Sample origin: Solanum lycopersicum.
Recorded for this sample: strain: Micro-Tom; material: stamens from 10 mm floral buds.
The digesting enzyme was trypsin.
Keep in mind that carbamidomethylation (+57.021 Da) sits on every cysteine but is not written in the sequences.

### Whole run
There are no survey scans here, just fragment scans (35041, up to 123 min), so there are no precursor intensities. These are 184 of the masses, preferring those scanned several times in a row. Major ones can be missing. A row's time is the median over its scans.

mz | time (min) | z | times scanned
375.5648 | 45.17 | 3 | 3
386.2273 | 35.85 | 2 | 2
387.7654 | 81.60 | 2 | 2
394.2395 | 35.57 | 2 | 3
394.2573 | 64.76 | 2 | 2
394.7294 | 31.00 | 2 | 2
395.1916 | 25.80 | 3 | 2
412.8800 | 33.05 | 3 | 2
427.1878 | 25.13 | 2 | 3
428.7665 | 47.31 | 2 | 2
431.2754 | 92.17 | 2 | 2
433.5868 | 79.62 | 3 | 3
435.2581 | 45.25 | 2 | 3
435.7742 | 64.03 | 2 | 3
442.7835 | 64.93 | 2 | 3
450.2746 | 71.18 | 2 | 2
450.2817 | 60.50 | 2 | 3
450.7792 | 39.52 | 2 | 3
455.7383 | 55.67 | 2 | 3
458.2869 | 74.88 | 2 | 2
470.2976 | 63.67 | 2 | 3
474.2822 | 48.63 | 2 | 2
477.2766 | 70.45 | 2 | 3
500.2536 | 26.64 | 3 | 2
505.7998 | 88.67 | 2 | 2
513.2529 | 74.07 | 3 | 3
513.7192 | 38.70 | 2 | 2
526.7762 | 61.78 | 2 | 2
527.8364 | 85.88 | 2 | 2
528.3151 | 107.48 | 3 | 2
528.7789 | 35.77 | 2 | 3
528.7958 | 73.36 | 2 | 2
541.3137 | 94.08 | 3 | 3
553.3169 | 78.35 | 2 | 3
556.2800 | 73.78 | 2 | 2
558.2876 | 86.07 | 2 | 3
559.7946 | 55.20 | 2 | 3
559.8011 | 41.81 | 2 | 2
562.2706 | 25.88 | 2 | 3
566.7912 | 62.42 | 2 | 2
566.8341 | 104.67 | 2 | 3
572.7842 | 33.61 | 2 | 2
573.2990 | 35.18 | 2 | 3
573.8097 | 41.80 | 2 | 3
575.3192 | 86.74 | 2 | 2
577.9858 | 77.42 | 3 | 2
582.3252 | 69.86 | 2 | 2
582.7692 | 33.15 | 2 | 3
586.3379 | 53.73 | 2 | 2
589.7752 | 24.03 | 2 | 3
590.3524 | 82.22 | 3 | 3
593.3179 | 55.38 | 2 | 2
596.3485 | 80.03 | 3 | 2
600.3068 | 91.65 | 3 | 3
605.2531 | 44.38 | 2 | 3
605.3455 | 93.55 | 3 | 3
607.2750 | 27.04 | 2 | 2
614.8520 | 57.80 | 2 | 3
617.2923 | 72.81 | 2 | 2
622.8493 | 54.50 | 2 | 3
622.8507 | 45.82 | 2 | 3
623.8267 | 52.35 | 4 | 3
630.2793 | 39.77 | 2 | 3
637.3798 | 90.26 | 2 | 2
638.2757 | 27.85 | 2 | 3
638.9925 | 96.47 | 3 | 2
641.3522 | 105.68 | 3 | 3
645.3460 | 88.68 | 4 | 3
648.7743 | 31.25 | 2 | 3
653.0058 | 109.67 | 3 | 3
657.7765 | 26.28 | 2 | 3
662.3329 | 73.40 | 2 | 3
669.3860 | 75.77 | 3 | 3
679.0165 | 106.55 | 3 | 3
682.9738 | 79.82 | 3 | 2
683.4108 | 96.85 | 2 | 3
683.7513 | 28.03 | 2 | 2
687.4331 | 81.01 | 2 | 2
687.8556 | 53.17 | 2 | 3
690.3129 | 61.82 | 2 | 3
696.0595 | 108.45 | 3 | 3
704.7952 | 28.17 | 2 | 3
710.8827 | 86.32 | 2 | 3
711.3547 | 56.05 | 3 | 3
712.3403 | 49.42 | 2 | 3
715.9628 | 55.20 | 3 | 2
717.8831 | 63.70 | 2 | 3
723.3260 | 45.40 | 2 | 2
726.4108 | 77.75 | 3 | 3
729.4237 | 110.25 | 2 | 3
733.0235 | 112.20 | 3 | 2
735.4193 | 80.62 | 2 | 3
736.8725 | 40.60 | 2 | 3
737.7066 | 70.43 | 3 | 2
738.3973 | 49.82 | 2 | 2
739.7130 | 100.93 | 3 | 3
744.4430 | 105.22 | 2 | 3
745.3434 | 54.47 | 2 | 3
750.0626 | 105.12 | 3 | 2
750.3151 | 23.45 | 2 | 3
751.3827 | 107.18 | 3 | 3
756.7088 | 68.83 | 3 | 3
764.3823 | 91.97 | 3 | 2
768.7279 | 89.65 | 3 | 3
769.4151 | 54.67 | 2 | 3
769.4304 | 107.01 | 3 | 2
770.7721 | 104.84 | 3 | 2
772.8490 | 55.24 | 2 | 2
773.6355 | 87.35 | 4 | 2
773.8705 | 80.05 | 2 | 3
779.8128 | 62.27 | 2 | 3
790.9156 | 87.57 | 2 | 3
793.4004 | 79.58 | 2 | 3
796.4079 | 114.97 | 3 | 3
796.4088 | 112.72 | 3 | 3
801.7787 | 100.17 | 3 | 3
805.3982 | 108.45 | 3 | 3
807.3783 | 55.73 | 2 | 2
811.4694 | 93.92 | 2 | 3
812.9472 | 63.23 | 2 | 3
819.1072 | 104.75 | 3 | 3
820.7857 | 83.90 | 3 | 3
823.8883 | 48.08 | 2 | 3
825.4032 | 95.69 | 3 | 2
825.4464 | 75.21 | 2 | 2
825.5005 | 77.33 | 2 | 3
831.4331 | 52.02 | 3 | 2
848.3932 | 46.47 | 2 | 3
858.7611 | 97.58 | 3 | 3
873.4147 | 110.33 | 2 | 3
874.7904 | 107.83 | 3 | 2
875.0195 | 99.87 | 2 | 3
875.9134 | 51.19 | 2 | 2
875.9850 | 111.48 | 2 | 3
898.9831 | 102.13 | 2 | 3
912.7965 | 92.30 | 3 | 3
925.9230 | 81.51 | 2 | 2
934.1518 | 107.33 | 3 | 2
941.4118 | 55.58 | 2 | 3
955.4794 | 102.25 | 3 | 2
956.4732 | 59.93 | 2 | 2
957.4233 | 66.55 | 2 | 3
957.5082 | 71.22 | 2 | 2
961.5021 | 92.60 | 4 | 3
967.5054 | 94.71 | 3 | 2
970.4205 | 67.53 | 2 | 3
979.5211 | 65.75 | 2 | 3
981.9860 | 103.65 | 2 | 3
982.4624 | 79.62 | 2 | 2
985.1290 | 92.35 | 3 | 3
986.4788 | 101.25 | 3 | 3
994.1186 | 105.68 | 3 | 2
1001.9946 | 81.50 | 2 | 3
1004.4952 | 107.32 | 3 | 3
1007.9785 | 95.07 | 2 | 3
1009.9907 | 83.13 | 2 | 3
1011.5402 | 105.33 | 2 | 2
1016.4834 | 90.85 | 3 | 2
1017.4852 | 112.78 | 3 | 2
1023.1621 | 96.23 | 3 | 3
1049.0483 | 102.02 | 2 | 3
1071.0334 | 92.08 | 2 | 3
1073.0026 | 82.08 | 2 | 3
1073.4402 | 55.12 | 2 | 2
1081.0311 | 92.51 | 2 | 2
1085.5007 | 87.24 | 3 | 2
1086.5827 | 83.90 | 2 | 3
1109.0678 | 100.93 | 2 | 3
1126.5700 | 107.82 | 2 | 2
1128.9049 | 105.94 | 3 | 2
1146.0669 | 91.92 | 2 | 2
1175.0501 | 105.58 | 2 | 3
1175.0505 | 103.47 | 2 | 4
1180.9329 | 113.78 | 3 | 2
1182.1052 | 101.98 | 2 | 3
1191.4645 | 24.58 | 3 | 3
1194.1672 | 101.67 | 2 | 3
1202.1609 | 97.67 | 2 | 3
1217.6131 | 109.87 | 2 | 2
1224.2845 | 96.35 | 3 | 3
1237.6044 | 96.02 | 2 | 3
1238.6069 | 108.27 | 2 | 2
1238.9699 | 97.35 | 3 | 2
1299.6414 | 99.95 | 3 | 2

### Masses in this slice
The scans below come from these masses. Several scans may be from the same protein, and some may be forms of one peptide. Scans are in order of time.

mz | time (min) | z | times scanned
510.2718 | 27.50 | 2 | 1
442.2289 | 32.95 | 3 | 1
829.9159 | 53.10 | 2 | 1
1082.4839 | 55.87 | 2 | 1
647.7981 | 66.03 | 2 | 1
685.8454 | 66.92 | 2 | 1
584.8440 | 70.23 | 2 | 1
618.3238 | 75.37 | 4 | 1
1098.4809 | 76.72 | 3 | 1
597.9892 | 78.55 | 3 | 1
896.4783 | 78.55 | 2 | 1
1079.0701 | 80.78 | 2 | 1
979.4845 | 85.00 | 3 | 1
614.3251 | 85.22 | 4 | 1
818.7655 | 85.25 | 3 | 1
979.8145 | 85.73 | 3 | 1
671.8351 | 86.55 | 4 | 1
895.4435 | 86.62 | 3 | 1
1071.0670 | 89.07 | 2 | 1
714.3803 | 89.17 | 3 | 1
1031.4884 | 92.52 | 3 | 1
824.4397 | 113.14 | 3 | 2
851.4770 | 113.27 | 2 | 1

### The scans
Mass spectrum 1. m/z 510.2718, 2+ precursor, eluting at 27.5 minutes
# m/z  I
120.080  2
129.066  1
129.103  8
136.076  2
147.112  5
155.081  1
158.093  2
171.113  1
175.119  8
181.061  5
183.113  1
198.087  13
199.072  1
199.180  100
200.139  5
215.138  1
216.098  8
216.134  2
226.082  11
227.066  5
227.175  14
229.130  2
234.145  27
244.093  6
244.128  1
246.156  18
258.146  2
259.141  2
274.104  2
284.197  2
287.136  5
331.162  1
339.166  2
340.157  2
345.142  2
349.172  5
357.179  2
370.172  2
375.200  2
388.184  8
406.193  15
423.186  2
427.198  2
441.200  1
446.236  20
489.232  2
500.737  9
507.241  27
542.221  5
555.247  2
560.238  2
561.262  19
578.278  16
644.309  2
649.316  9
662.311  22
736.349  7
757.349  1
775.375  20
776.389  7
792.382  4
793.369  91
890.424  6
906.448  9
Peptide: LIGSAATGDSK
Certainty: 0.99
Fragment matches:
129.103,y1-H2O
147.112,y1
171.113,internal-IG
198.087,internal-GSA-H2O
199.180,a2
216.098,internal-GSA
216.134,y2-H2O
227.175,b2
234.145,y2
244.128,internal-AAT
258.146,internal-IGS
274.104,internal-TGD
284.197,b3
287.136,internal-GSAA
331.162,y3-H2O
345.142,internal-ATGD
349.172,y3
388.184,y4-H2O
406.193,y4
489.232,y5-H2O
507.241,y5
578.278,y6
649.316,y7
736.349,y8
793.369,y9
906.448,y10
Looks chimeric with: QDLTDAEAR (2+), giving y1 175.119, b2 244.093, y2 246.156, b3 357.179, y3 375.200, y4 446.236, y5 561.262, y6 662.311, y8 890.424

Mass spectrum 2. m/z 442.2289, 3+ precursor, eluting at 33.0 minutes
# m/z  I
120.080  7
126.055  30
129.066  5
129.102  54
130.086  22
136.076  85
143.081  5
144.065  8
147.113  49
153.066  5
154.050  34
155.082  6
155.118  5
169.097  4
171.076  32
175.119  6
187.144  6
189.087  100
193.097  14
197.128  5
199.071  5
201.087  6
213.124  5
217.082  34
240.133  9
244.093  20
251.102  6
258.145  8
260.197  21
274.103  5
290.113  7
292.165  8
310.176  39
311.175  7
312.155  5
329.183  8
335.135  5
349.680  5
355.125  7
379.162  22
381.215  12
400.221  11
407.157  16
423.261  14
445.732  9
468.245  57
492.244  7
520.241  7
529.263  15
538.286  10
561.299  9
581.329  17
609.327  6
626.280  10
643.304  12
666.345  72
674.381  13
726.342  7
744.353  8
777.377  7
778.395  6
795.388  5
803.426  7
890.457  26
Peptide: KEAAENTLSAYK
Certainty: 0.99
Fragment matches:
129.102,y1-H2O
130.086,y1-NH3
136.076,imm(Y)
147.113,y1
240.133,b2-H2O
258.145,b2
292.165,y2-H2O
310.176,y2
311.175,b3-H2O
312.155,b3-NH3
329.183,b3
381.215,y3
400.221,b4
468.245,y4
529.263,b5
581.329,y5
626.280,b6-NH3
643.304,b6
726.342,b7-H2O
744.353,b7

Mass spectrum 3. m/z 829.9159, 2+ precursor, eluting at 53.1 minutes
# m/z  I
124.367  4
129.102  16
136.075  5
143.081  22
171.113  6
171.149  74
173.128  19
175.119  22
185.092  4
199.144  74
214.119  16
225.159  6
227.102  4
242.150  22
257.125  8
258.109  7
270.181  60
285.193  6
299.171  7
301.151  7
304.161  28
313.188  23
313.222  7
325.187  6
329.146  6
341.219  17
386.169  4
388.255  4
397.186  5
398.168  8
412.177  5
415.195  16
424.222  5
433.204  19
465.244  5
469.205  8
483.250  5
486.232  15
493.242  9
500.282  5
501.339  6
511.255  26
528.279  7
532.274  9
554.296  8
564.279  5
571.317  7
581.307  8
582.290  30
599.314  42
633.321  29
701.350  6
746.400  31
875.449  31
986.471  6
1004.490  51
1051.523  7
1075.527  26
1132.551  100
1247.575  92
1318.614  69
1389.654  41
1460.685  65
Peptide: VVAAADGAEELTVEER
Certainty: 0.99
Fragment matches:
143.081,internal-AA
171.113,internal-VA
171.149,a2
175.119,y1
199.144,b2
214.119,internal-AAA
242.150,internal-VAA
258.109,internal-AAD
270.181,b3
304.161,y2
313.188,internal-VAAA
313.222,a4
329.146,internal-AAAD
341.219,b4
415.195,y3-H2O
433.204,y3
532.274,y4
633.321,y5
746.400,y6
875.449,y7
986.471,y8-H2O
1004.490,y8
1075.527,y9
1132.551,y10
1247.575,y11
1318.614,y12
1389.654,y13
1460.685,y14

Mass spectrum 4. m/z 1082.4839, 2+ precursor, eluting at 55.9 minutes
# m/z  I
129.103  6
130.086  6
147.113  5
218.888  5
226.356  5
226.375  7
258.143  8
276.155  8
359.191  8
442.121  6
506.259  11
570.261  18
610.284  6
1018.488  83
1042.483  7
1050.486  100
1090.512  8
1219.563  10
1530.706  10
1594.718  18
Peptide: LAEQAERYEEM[Oxidation]VEFM[Oxidation]EK
Certainty: 0.90
Fragment matches:
129.103,y1-H2O
130.086,y1-NH3
147.113,y1
258.143,y2-H2O
276.155,y2
359.191,y3-CH4SO
506.259,y4-CH4SO
570.261,y4
610.284,b10++
1050.486,p-CH4SO++
1090.512,b9
1219.563,b10
1530.706,b13-CH4SO
1594.718,b13

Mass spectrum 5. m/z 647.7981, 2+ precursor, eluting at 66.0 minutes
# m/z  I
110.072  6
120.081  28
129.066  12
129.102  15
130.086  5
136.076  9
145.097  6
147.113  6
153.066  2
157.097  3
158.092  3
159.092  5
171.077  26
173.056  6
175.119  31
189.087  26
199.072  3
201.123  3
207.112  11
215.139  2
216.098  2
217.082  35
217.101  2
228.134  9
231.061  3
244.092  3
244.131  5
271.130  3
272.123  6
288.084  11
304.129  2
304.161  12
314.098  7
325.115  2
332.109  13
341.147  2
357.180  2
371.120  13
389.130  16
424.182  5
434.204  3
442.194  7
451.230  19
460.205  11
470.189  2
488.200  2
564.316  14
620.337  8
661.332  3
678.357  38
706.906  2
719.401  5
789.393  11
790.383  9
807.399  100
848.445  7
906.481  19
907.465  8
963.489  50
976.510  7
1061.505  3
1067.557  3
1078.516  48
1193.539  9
Peptide: TDDGVENLFER
Certainty: 0.99
Fragment matches:
120.081,imm(F)
129.102,internal-GV-CO
157.097,internal-GV
158.092,y1-NH3
173.056,internal-DG
175.119,y1
189.087,a2
199.072,b2-H2O
216.098,internal-EN-CO
217.082,b2
228.134,internal-NL
231.061,internal-DD
244.092,internal-EN
272.123,internal-DGV
288.084,internal-DDG
304.161,y2
314.098,b3-H2O
332.109,b3
357.180,internal-ENL
371.120,b4-H2O
389.130,b4
434.204,y3-NH3
451.230,y3
460.205,a5
470.189,b5-H2O
488.200,b5
564.316,y4
661.332,y5-NH3
678.357,y5
789.393,y6-H2O
807.399,y6
963.489,y8
1078.516,y9
1193.539,y10

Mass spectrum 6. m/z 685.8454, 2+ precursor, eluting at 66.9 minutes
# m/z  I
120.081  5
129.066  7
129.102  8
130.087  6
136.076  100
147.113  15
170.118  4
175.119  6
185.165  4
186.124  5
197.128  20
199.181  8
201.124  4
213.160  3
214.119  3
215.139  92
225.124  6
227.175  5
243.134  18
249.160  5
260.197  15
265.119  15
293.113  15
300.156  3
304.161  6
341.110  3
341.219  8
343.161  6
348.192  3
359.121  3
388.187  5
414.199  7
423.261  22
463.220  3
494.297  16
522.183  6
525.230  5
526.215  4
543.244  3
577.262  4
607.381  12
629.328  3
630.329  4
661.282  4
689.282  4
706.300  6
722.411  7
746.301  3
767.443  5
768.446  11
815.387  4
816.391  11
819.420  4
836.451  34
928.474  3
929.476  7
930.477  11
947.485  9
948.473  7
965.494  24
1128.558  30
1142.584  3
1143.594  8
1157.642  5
Peptide: EIYENDLAYLK
Certainty: 0.99
Fragment matches:
129.102,y1-H2O
130.087,y1-NH3
136.076,imm(Y)
147.113,y1
215.139,a2
225.124,b2-H2O
243.134,b2
260.197,y2
265.119,internal-YE-CO
293.113,internal-YE
300.156,internal-DLA
341.110,internal-END-H2O
343.161,internal-NDL
348.192,internal-LAY
359.121,internal-END
388.187,b3-H2O
414.199,internal-NDLA
423.261,y3
463.220,internal-DLAY
494.297,y4
522.183,internal-YEND
607.381,y5
722.411,y6
746.301,b6-H2O
819.420,y7-NH3
836.451,y7
947.485,y8-H2O
948.473,y8-NH3
965.494,y8
1128.558,y9

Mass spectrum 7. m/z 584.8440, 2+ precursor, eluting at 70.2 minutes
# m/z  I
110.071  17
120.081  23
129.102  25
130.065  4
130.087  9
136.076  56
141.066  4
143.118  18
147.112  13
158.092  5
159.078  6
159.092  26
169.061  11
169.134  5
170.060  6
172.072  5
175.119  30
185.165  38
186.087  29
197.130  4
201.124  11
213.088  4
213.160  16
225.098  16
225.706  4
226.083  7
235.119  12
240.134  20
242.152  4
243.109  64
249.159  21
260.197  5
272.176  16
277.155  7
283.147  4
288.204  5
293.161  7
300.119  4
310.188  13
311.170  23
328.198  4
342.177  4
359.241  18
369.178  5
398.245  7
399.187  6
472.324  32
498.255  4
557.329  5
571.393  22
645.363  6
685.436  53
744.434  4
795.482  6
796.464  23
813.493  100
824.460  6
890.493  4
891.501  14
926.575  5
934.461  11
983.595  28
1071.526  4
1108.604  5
Peptide: ANGIQNVLALR
Certainty: 0.99
Fragment matches:
158.092,a2
169.061,b2-NH3
172.072,internal-NG
175.119,y1
185.165,internal-VL-CO
186.087,b2
213.160,internal-VL
225.098,b3-H2O
226.083,b3-NH3
242.152,internal-IQ
243.109,b3
288.204,y2
342.177,internal-QNV
359.241,y3
472.324,y4
571.393,y5
685.436,y6
796.464,y7-NH3
813.493,y7
926.575,y8
983.595,y9

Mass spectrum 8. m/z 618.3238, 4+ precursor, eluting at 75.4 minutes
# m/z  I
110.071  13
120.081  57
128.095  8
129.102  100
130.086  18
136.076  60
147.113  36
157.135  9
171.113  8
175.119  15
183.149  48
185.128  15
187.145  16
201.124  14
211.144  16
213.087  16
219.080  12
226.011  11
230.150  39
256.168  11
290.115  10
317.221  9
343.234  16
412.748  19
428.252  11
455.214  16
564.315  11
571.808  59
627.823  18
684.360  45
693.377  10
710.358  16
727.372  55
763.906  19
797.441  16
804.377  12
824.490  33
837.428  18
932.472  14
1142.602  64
Peptide: TKIPDEIM[Oxidation]AALEPIKDNEEAVK
Certainty: 0.90
Fragment matches:
129.102,y1-H2O
130.086,y1-NH3
147.113,y1
230.150,b2
256.168,internal-AAL
317.221,y3
343.234,b3
428.252,y4-H2O
455.214,internal-IPDE
571.808,y10++
627.823,y11-NH3++
684.360,b6
763.906,y14++
797.441,b7
804.377,y7
837.428,y15++
932.472,y8
1142.602,y10

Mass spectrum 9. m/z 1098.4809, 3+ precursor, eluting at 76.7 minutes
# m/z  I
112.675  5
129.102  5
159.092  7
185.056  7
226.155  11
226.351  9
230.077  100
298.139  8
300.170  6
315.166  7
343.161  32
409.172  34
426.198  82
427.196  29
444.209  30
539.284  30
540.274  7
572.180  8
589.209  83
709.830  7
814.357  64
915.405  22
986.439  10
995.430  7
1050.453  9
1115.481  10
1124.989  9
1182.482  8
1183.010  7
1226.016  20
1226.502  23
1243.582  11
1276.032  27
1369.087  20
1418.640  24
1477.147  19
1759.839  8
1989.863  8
Peptide: DNLTLWTSDMQDDGTDEIKEATPKPDDNE
Certainty: 0.90
Fragment matches:
159.092,imm(W)
226.155,internal-PK
230.077,b2
300.170,internal-LW
315.166,a3
343.161,b3
426.198,b4-H2O
444.209,b4
539.284,b5-H2O
572.180,y5-NH3
589.209,y5
814.357,y7
915.405,y8
986.439,y9
1050.453,y19-NH3++
1115.481,y10
1243.582,y11
1276.032,y23++
1369.087,y24++

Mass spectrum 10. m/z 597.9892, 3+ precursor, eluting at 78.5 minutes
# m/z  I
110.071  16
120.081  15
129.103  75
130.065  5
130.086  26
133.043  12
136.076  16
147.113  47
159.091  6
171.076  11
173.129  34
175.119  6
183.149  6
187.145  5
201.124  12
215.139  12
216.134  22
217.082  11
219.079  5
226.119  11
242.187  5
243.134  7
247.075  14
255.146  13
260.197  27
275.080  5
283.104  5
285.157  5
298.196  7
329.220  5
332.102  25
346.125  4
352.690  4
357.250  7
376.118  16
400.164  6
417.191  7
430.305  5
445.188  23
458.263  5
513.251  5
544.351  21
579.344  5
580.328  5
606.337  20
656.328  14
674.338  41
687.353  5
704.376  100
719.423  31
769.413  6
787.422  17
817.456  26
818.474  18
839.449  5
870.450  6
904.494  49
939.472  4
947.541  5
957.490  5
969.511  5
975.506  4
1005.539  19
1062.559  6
Peptide: SKIESELTSICNGILK
Certainty: 0.99
Fragment matches:
129.103,y1-H2O
130.086,y1-NH3
133.043,imm(C(cam))
147.113,y1
173.129,internal-SI-CO
187.145,y3++
201.124,internal-SI
215.139,internal-LT
216.134,b2
217.082,internal-ES
242.187,y2-H2O
243.134,internal-IE
260.197,y2
275.080,internal-CN
285.157,internal-NGI
329.220,b3
332.102,internal-CNG
346.125,internal-ESE
352.690,y6++
430.305,y4
445.188,internal-ICNG
458.263,b4
544.351,y5
656.328,b6-H2O
674.338,b6
687.353,y6-NH3
704.376,y6
769.413,b7-H2O
787.422,b7
817.456,y7
870.450,b8-H2O
904.494,y8
957.490,b9-H2O
975.506,b9
1005.539,y9

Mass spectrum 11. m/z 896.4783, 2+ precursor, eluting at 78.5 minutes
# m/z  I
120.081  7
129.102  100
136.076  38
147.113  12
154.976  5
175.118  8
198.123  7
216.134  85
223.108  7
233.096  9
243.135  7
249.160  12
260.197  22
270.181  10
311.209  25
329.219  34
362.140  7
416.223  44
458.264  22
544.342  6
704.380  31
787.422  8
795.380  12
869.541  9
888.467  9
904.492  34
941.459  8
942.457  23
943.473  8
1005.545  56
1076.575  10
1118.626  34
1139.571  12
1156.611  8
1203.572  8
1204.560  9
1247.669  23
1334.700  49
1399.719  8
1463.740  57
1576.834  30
The same neutral mass as scan 10, in a different charge state and at about the same time. The peaks in common include that scan's b4, b7, y1, y2, y5, y6, y8 and y9.
Peptide: SKIESELTSICNGILK
Certainty: 0.99
Fragment matches:
129.102,y1-H2O
147.113,y1
198.123,b2-H2O
216.134,b2
243.135,internal-IE
260.197,y2
311.209,b3-H2O
329.219,b3
458.264,b4
544.342,y5
704.380,y6
787.422,b7
888.467,b8
904.492,y8
1005.545,y9
1118.626,y10
1247.669,y11
1334.700,y12
1463.740,y13
1576.834,y14

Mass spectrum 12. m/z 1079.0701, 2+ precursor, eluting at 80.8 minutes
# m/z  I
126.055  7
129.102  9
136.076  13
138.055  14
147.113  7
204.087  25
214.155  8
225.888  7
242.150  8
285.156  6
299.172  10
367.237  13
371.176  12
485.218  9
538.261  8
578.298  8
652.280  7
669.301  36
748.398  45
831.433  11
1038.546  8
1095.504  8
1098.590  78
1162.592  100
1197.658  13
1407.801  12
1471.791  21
Peptide: QIGINCPIVPGIM[Oxidation]PINNYK
Certainty: 0.90
Fragment matches:
129.102,y1-H2O
136.076,imm(Y)
147.113,y1
214.155,a2
242.150,b2
285.156,internal-GIN
299.172,b3
371.176,internal-CPI
485.218,internal-INCP
538.261,y4
669.301,b6-NH3
748.398,y6
831.433,y7-CH4SO
1098.590,y10-CH4SO
1162.592,y10
1197.658,y11-CH4SO
1407.801,y13-CH4SO
1471.791,y13

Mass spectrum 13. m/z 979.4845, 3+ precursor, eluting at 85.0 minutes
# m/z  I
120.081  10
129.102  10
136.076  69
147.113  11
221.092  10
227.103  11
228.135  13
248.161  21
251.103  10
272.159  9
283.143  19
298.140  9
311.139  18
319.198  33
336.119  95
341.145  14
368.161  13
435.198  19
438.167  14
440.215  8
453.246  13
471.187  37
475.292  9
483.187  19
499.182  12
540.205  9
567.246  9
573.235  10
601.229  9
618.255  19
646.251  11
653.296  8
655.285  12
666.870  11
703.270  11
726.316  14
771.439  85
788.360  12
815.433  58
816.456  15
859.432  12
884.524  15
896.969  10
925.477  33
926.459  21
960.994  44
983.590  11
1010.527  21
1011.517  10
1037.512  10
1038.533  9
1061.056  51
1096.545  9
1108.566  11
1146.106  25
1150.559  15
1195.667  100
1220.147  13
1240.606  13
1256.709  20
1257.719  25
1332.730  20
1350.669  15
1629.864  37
Peptide: YGDYFGITVAGYPEAHPDVIPANGIATK
Certainty: 0.99
Fragment matches:
120.081,imm(F)
129.102,y1-H2O
136.076,imm(Y)
147.113,y1
221.092,b2
227.103,internal-PE
228.135,internal-VAG
248.161,y2
272.159,internal-GIT
283.143,internal-YF-CO
298.140,internal-PEA
311.139,internal-YF
319.198,y3
336.119,b3
368.161,internal-YFG
435.198,internal-PEAH
453.246,internal-PANGI
471.187,a4
483.187,internal-GDYF
499.182,b4
618.255,a5
646.251,b5
666.870,y13++
703.270,b6
771.439,y8
815.433,y16++
884.524,y9
896.969,y17++
925.477,y18++
960.994,y19++
983.590,y10
1010.527,y20++
1061.056,y21++
1146.106,y23++
1195.667,y12
1332.730,y13
1629.864,y16

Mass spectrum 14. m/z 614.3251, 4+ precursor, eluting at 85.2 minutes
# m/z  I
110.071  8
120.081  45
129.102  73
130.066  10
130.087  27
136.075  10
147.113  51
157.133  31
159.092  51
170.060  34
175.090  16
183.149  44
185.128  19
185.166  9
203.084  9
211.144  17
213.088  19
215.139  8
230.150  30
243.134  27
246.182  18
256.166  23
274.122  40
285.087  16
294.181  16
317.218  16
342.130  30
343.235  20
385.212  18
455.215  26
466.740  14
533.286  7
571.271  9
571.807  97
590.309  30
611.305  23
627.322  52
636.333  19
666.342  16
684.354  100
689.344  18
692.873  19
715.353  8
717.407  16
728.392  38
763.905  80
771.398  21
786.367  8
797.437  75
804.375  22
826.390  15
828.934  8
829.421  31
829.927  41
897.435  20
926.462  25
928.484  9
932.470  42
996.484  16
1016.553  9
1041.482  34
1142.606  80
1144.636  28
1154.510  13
Compared with scan 8, the neutral mass is about 15.99 Da lighter. The peaks in common include that scan's b7, y1, y3, y7, y8, y10, y10++ and y14++. Shifted by that mass, divided by the ion's charge: scan 8's y15++ to 829.421.
Peptide: TKIPDEIMAALEPIKDNEEAVK
Certainty: 0.99
Fragment matches:
129.102,y1-H2O
130.087,y1-NH3
147.113,y1
157.133,internal-AL-CO
175.090,internal-MA-CO
183.149,internal-IP-CO
185.128,internal-AL
203.084,internal-MA
211.144,internal-IP
213.088,internal-PD
215.139,internal-EI-CO
230.150,b2
243.134,internal-EI
246.182,y2
256.166,internal-AAL
274.122,internal-MAA
317.218,y3
342.130,internal-PDE
343.235,b3
385.212,internal-AALE
455.215,internal-IPDE
466.740,y8++
571.807,y10++
627.322,b17+++
636.333,y11++
666.342,b6-H2O
684.354,b6
689.344,y6
692.873,y12++
728.392,y13++
763.905,y14++
786.367,y7-H2O
797.437,b7
804.375,y7
829.421,y15++
829.927,y15++ isotope
928.484,b8
932.470,y8
1142.606,y10

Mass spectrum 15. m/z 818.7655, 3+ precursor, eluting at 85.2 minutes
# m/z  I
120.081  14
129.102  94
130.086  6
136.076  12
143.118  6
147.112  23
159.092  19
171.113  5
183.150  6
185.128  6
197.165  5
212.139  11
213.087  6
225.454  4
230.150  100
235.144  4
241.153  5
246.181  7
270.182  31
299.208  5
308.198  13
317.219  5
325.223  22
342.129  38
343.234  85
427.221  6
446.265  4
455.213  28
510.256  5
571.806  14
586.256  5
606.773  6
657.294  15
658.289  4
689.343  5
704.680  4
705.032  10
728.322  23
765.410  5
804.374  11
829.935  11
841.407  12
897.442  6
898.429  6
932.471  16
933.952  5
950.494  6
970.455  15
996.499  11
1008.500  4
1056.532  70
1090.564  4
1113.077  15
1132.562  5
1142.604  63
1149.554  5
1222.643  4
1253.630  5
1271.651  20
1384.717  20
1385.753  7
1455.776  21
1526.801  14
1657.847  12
The same neutral mass as scan 14, in a different charge state and at about the same time. Shared peaks include scan 14's y1, y2, y3, y6, y7, y8, y10 and y10++.
Peptide: TKIPDEIMAALEPIKDNEEAVK
Certainty: 0.99
Fragment matches:
129.102,y1-H2O
130.086,y1-NH3
143.118,internal-AV-CO
147.112,y1
171.113,internal-AV
185.128,internal-AL
212.139,b2-H2O
213.087,internal-PD
230.150,b2
246.181,y2
299.208,y3-H2O
317.219,y3
325.223,b3-H2O
342.129,internal-PDE
343.234,b3
446.265,y4
455.213,internal-IPDE
571.806,y10++
586.256,internal-PDEIM
657.294,internal-PDEIMA
689.343,y6
804.374,y7
932.471,y8
950.494,y17++
996.499,b18-NH3++
1056.532,y19++
1113.077,y20++
1142.604,y10
1253.630,y11-H2O
1271.651,y11
1384.717,y12
1455.776,y13
1526.801,y14
1657.847,y15

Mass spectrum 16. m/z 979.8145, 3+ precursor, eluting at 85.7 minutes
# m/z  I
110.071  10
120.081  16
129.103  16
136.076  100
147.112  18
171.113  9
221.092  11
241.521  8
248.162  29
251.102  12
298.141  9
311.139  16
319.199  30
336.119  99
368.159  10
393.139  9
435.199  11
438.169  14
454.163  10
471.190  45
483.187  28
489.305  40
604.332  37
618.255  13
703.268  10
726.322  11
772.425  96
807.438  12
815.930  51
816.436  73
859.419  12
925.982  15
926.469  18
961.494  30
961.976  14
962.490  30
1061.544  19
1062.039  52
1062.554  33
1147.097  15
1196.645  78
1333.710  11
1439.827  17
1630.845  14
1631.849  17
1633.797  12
Relative to scan 13, this peptide measures about 0.99 Da heavier. The peaks in common include that scan's b2, b3, b6, y1, y2 and y3. Shifted by that mass, divided by the ion's charge: scan 13's y8 to 772.425, y12 to 1196.645, y13 to 1333.710, y16 to 1630.845, y16++ to 815.930.
Peptide: YGDYFGITVAGYPEAHPDVIPAN[Deamidated]GIATK
Certainty: 0.98
Fragment matches:
110.071,imm(H)
120.081,imm(F)
129.103,y1-H2O
136.076,imm(Y)
147.112,y1
171.113,internal-GI
221.092,b2
248.162,y2
298.141,internal-PEA
311.139,internal-YF
319.199,y3
336.119,b3
368.159,internal-YFG
435.199,internal-PEAH
483.187,internal-GDYF
489.305,y5
604.332,y6
703.268,b6
772.425,y8
815.930,y16++
816.436,y16++ isotope
925.982,y18++
961.494,y19++
1061.544,y21++
1196.645,y12
1333.710,y13
1630.845,y16
1631.849,y16 isotope

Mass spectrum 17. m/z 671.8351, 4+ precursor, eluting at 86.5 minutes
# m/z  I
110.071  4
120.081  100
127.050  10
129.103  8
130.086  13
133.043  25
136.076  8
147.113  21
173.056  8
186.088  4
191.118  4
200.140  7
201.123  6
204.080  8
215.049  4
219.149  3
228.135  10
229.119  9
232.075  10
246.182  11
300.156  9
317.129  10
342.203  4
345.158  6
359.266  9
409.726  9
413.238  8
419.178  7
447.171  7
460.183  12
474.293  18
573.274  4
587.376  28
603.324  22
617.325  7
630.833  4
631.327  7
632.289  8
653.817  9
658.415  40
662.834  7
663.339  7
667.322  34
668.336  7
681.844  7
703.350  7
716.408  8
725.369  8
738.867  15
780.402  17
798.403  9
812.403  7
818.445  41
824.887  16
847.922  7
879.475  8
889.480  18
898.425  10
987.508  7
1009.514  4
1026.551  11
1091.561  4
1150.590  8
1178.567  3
Peptide: GDPPHGQDKFVQVEGGFACALDLVK
Certainty: 0.99
Fragment matches:
110.071,imm(H)
120.081,imm(F)
129.103,y1-H2O
130.086,y1-NH3
133.043,imm(C(cam))
147.113,y1
173.056,b2
186.088,internal-GQ
200.140,internal-VQ-CO
201.123,internal-VE-CO
204.080,internal-AC-CO
228.135,internal-VQ
229.119,internal-VE
232.075,internal-AC
246.182,y2
300.156,internal-ALD
342.203,internal-LDL
345.158,b7++
359.266,y3
409.726,y7++
413.238,internal-ALDL
474.293,y4
587.376,y5
653.817,b12++
658.415,y6
703.350,b13++
818.445,y7
824.887,b16++
889.480,y8
898.425,b17++
1150.590,y11
1178.567,b11

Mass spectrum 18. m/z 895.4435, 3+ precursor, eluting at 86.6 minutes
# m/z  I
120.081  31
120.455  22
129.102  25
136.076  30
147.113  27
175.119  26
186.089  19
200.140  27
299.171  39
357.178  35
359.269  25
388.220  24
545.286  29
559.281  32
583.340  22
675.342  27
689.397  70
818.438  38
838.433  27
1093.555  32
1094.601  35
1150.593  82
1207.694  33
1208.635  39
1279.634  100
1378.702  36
The same neutral mass as scan 17, at another charge and at about the same time. Recurring here: that scan's y1, y3, y7 and y11.
Peptide: GDPPHGQDKFVQVEGGFACALDLVK
Certainty: 0.90
Fragment matches:
120.081,imm(F)
129.102,y1-H2O
147.113,y1
357.178,internal-QVE
359.269,y3
818.438,y7
1150.593,y11
1279.634,y12
1378.702,y13

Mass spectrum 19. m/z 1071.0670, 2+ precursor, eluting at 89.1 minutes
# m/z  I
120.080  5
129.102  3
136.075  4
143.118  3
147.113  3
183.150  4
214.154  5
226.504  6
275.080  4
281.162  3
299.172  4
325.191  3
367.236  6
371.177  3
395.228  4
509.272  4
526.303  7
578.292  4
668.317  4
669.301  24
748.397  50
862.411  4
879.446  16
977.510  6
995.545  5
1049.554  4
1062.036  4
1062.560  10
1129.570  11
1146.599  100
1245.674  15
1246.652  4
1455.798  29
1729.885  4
Relative to scan 12, this peptide measures about 16.01 Da lighter. Recurring here: that scan's b3, y1 and y6. Shifted by that mass: that scan's y10 to 1146.599, y13 to 1455.798.
Peptide: QIGINCPIVPGIMPINNYK
Certainty: 0.99
Fragment matches:
129.102,y1-H2O
136.075,imm(Y)
147.113,y1
214.154,a2
275.080,internal-NC
281.162,b3-H2O
299.172,b3
325.191,internal-PIN
367.236,internal-IVPG
371.177,internal-CPI
395.228,b4-NH3
509.272,b5-NH3
526.303,b5
668.317,b6-H2O
669.301,b6-NH3
748.397,y6
862.411,y7-NH3
879.446,y7
977.510,b9-H2O
995.545,b9
1049.554,y9
1062.560,p-NH3++
1129.570,y10-NH3
1146.599,y10
1245.674,y11
1455.798,y13
1729.885,y15

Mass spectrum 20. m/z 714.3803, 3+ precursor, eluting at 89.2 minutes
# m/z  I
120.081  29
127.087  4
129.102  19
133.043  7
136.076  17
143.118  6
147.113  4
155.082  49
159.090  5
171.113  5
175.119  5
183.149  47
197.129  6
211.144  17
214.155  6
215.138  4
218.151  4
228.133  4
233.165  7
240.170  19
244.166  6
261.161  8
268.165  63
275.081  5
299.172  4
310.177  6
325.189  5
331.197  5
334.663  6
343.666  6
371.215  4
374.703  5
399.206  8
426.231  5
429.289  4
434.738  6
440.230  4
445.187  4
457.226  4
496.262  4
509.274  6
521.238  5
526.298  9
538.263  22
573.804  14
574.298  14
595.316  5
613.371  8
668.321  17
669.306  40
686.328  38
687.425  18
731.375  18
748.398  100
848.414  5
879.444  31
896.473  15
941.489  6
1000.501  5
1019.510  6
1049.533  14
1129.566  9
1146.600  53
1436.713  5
Same neutral mass as scan 19, in a different charge state and at about the same time. Recurring here: scan 19's b3, b5, y1, y6, y7, y9 and y10.
Peptide: QIGINCPIVPGIMPINNYK
Certainty: 0.99
Fragment matches:
127.087,internal-PG-CO
129.102,y1-H2O
133.043,imm(C(cam))
136.076,imm(Y)
143.118,internal-IG-CO
147.113,y1
155.082,internal-PG
171.113,internal-IG
183.149,internal-PI-CO
197.129,internal-VP
211.144,internal-PI
214.155,a2
228.133,internal-IN
268.165,internal-PGI
275.081,internal-NC
299.172,b3
310.177,y2
325.189,internal-PIN
374.703,y6++
399.206,internal-PGIM
440.230,y7++
445.187,internal-GINC
496.262,internal-PGIMP
509.274,b5-NH3
521.238,y4-NH3
526.298,b5
538.263,y4
573.804,y10++
668.321,b6-H2O
669.306,b6-NH3
686.328,b6
731.375,y6-NH3
748.398,y6
879.444,y7
896.473,b8
1049.533,y9
1129.566,y10-NH3
1146.600,y10

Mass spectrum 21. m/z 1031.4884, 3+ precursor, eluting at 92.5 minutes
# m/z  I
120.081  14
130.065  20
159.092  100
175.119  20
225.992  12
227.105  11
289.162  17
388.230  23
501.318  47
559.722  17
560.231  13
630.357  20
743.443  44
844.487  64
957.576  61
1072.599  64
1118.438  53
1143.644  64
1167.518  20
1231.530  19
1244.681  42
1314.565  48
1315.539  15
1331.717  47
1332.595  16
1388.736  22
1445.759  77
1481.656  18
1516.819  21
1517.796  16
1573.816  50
Peptide: M[Oxidation]VAHGPSFCDITWGAGGSTADLTLEIVNR at M+1
Certainty: 0.98
Fragment matches:
120.081,imm(F)
159.092,imm(W)
175.119,y1
289.162,y2
388.230,y3
501.318,y4
559.722,b10++
630.357,y5
743.443,y6
844.487,y7
957.576,y8
1072.599,y9
1118.438,b10
1143.644,y10
1167.518,b11-CH4SO
1231.530,b11
1244.681,y11
1314.565,b12-H2O
1331.717,y12
1388.736,y13
1445.759,y14
1573.816,y16

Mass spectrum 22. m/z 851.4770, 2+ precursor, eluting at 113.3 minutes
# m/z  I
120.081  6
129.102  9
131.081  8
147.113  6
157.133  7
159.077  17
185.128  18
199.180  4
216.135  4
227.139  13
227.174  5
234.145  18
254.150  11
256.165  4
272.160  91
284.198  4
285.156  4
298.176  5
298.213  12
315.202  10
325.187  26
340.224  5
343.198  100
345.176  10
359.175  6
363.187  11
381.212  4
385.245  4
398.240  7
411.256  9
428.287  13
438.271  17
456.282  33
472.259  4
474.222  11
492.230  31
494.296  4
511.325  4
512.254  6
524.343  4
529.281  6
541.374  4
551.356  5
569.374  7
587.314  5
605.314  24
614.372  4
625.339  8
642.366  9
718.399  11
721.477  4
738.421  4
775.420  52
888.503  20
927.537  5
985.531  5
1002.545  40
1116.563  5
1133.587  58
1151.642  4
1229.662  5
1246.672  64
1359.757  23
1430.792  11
Peptide: SALAILMNLGLIEESK
Certainty: 0.99
Fragment matches:
129.102,y1-H2O
131.081,a2
147.113,y1
157.133,internal-AL-CO
159.077,b2
185.128,internal-AL
199.180,internal-IL-CO
216.135,y2-H2O
227.174,internal-IL
234.145,y2
254.150,b3-H2O
256.165,internal-ALA
272.160,b3
284.198,internal-LGL
285.156,internal-NLG
298.213,internal-LAI
315.202,a4
325.187,b4-H2O
343.198,b4
345.176,y3-H2O
359.175,internal-LMN
363.187,y3
398.240,internal-NLGL
428.287,a5
438.271,b5-H2O
456.282,b5
472.259,internal-ILMN
474.222,y4-H2O
492.230,y4
551.356,b6-H2O
605.314,y5
718.399,y6
775.420,y7
888.503,y8
927.537,b9
1002.545,y9
1116.563,y10-NH3
1133.587,y10
1246.672,y11
1359.757,y12
1430.792,y13

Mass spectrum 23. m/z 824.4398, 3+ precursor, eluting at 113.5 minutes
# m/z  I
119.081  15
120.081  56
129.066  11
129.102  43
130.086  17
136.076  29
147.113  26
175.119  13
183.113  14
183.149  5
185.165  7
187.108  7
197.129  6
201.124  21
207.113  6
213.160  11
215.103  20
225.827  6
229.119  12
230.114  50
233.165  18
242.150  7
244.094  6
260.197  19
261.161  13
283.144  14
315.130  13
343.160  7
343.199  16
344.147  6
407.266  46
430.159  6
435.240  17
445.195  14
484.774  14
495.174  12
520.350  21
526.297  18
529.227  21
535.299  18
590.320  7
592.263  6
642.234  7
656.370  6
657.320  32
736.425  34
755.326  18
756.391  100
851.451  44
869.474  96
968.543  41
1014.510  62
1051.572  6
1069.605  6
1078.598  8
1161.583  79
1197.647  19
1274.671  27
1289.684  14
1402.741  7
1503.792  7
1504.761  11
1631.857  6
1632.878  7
Peptide: KVDAGADVIVTQLFYDTDIFLK
Certainty: 0.99
Fragment matches:
120.081,imm(F)
129.066,internal-AG
129.102,y1-H2O
130.086,y1-NH3
136.076,imm(Y)
147.113,y1
183.113,internal-VT-H2O
185.165,internal-VI-CO
187.108,internal-VD-CO
201.124,internal-VT
213.160,internal-VI
215.103,internal-VD
229.119,internal-DI
230.114,internal-TQ
233.165,internal-LF-CO
242.150,internal-QL
244.094,internal-DAG
260.197,y2
261.161,internal-LF
315.130,internal-DAGA
343.160,internal-VDAG
343.199,b3
407.266,y3
435.240,b9++
445.195,internal-DTDI
484.774,b10++
495.174,internal-YDTD
520.350,y4
526.297,b11-H2O++
535.299,b11++
590.320,b12-H2O++
657.320,b7
736.425,y6
756.391,b8
851.451,y7
869.474,b9
968.543,b10
1014.510,y8
1051.572,b11-H2O
1161.583,y9
1197.647,b12
1274.671,y10

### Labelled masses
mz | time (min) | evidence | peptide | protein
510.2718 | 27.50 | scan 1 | LIGSAATGDSK | TFT6 (or a close relative)
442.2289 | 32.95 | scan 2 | KEAAENTLSAYK | TFT6 (or a close relative)
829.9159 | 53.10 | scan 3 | VVAAADGAEELTVEER | TFT6
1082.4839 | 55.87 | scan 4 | LAEQAERYEEM[Oxidation]VEFM[Oxidation]EK | TFT6
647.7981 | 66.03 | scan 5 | TDDGVENLFER | Methylenetetrahydrofolate reductase (A0A3Q7IQV2)
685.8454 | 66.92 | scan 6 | EIYENDLAYLK | Methylenetetrahydrofolate reductase (A0A3Q7IQV2)
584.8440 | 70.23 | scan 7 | ANGIQNVLALR | Methylenetetrahydrofolate reductase (A0A3Q7IQV2)
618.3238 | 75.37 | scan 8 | TKIPDEIM[Oxidation]AALEPIKDNEEAVK | Methylenetetrahydrofolate reductase (A0A3Q7IQV2)
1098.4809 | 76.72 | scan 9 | DNLTLWTSDMQDDGTDEIKEATPKPDDNE | TFT6
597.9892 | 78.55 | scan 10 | SKIESELTSICNGILK | TFT6
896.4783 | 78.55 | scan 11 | SKIESELTSICNGILK | TFT6
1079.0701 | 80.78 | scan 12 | QIGINCPIVPGIM[Oxidation]PINNYK | Methylenetetrahydrofolate reductase (A0A3Q7IQV2)
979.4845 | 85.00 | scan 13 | YGDYFGITVAGYPEAHPDVIPANGIATK | Methylenetetrahydrofolate reductase (A0A3Q7IQV2)
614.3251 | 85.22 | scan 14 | TKIPDEIMAALEPIKDNEEAVK | Methylenetetrahydrofolate reductase (A0A3Q7IQV2)
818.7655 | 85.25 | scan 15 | TKIPDEIMAALEPIKDNEEAVK | Methylenetetrahydrofolate reductase (A0A3Q7IQV2)
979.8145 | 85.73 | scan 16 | YGDYFGITVAGYPEAHPDVIPAN[Deamidated]GIATK | Methylenetetrahydrofolate reductase (A0A3Q7IQV2)
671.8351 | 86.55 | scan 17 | GDPPHGQDKFVQVEGGFACALDLVK | Methylenetetrahydrofolate reductase (A0A3Q7IQV2)
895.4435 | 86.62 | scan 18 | GDPPHGQDKFVQVEGGFACALDLVK | Methylenetetrahydrofolate reductase (A0A3Q7IQV2)
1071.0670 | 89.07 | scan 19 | QIGINCPIVPGIMPINNYK | Methylenetetrahydrofolate reductase (A0A3Q7IQV2)
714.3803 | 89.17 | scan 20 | QIGINCPIVPGIMPINNYK | Methylenetetrahydrofolate reductase (A0A3Q7IQV2)
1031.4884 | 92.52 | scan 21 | M[Oxidation]VAHGPSFCDITWGAGGSTADLTLEIVNR at M+1 | Methylenetetrahydrofolate reductase (A0A3Q7IQV2)
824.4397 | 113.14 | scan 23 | KVDAGADVIVTQLFYDTDIFLK | Methylenetetrahydrofolate reductase (A0A3Q7IQV2)
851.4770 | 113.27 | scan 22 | SALAILMNLGLIEESK | Methylenetetrahydrofolate reductase (A0A3Q7IQV2)

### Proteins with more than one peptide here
- Scans 1, 2, 3, 4, 9, 10 and 11: 6 peptides of 14-3-3 protein 6 (TFT6, P93211). These scans cover residues 14-46, 91-106, 112-122, 146-157 and 230-258 of its 258 residues. 2 of the peptides could also come from a close relative.
- Scans 5, 6, 7, 8, 12, 13, 14, 15, 16, 17, 18, 19, 20, 21, 22 and 23: 10 peptides of Methylenetetrahydrofolate reductase (LOC101255258, A0A3Q7IQV2). These scans cover residues 27-37, 41-69, 101-136, 142-180, 182-203, 210-228, 239-260 and 292-307 of its 594 residues.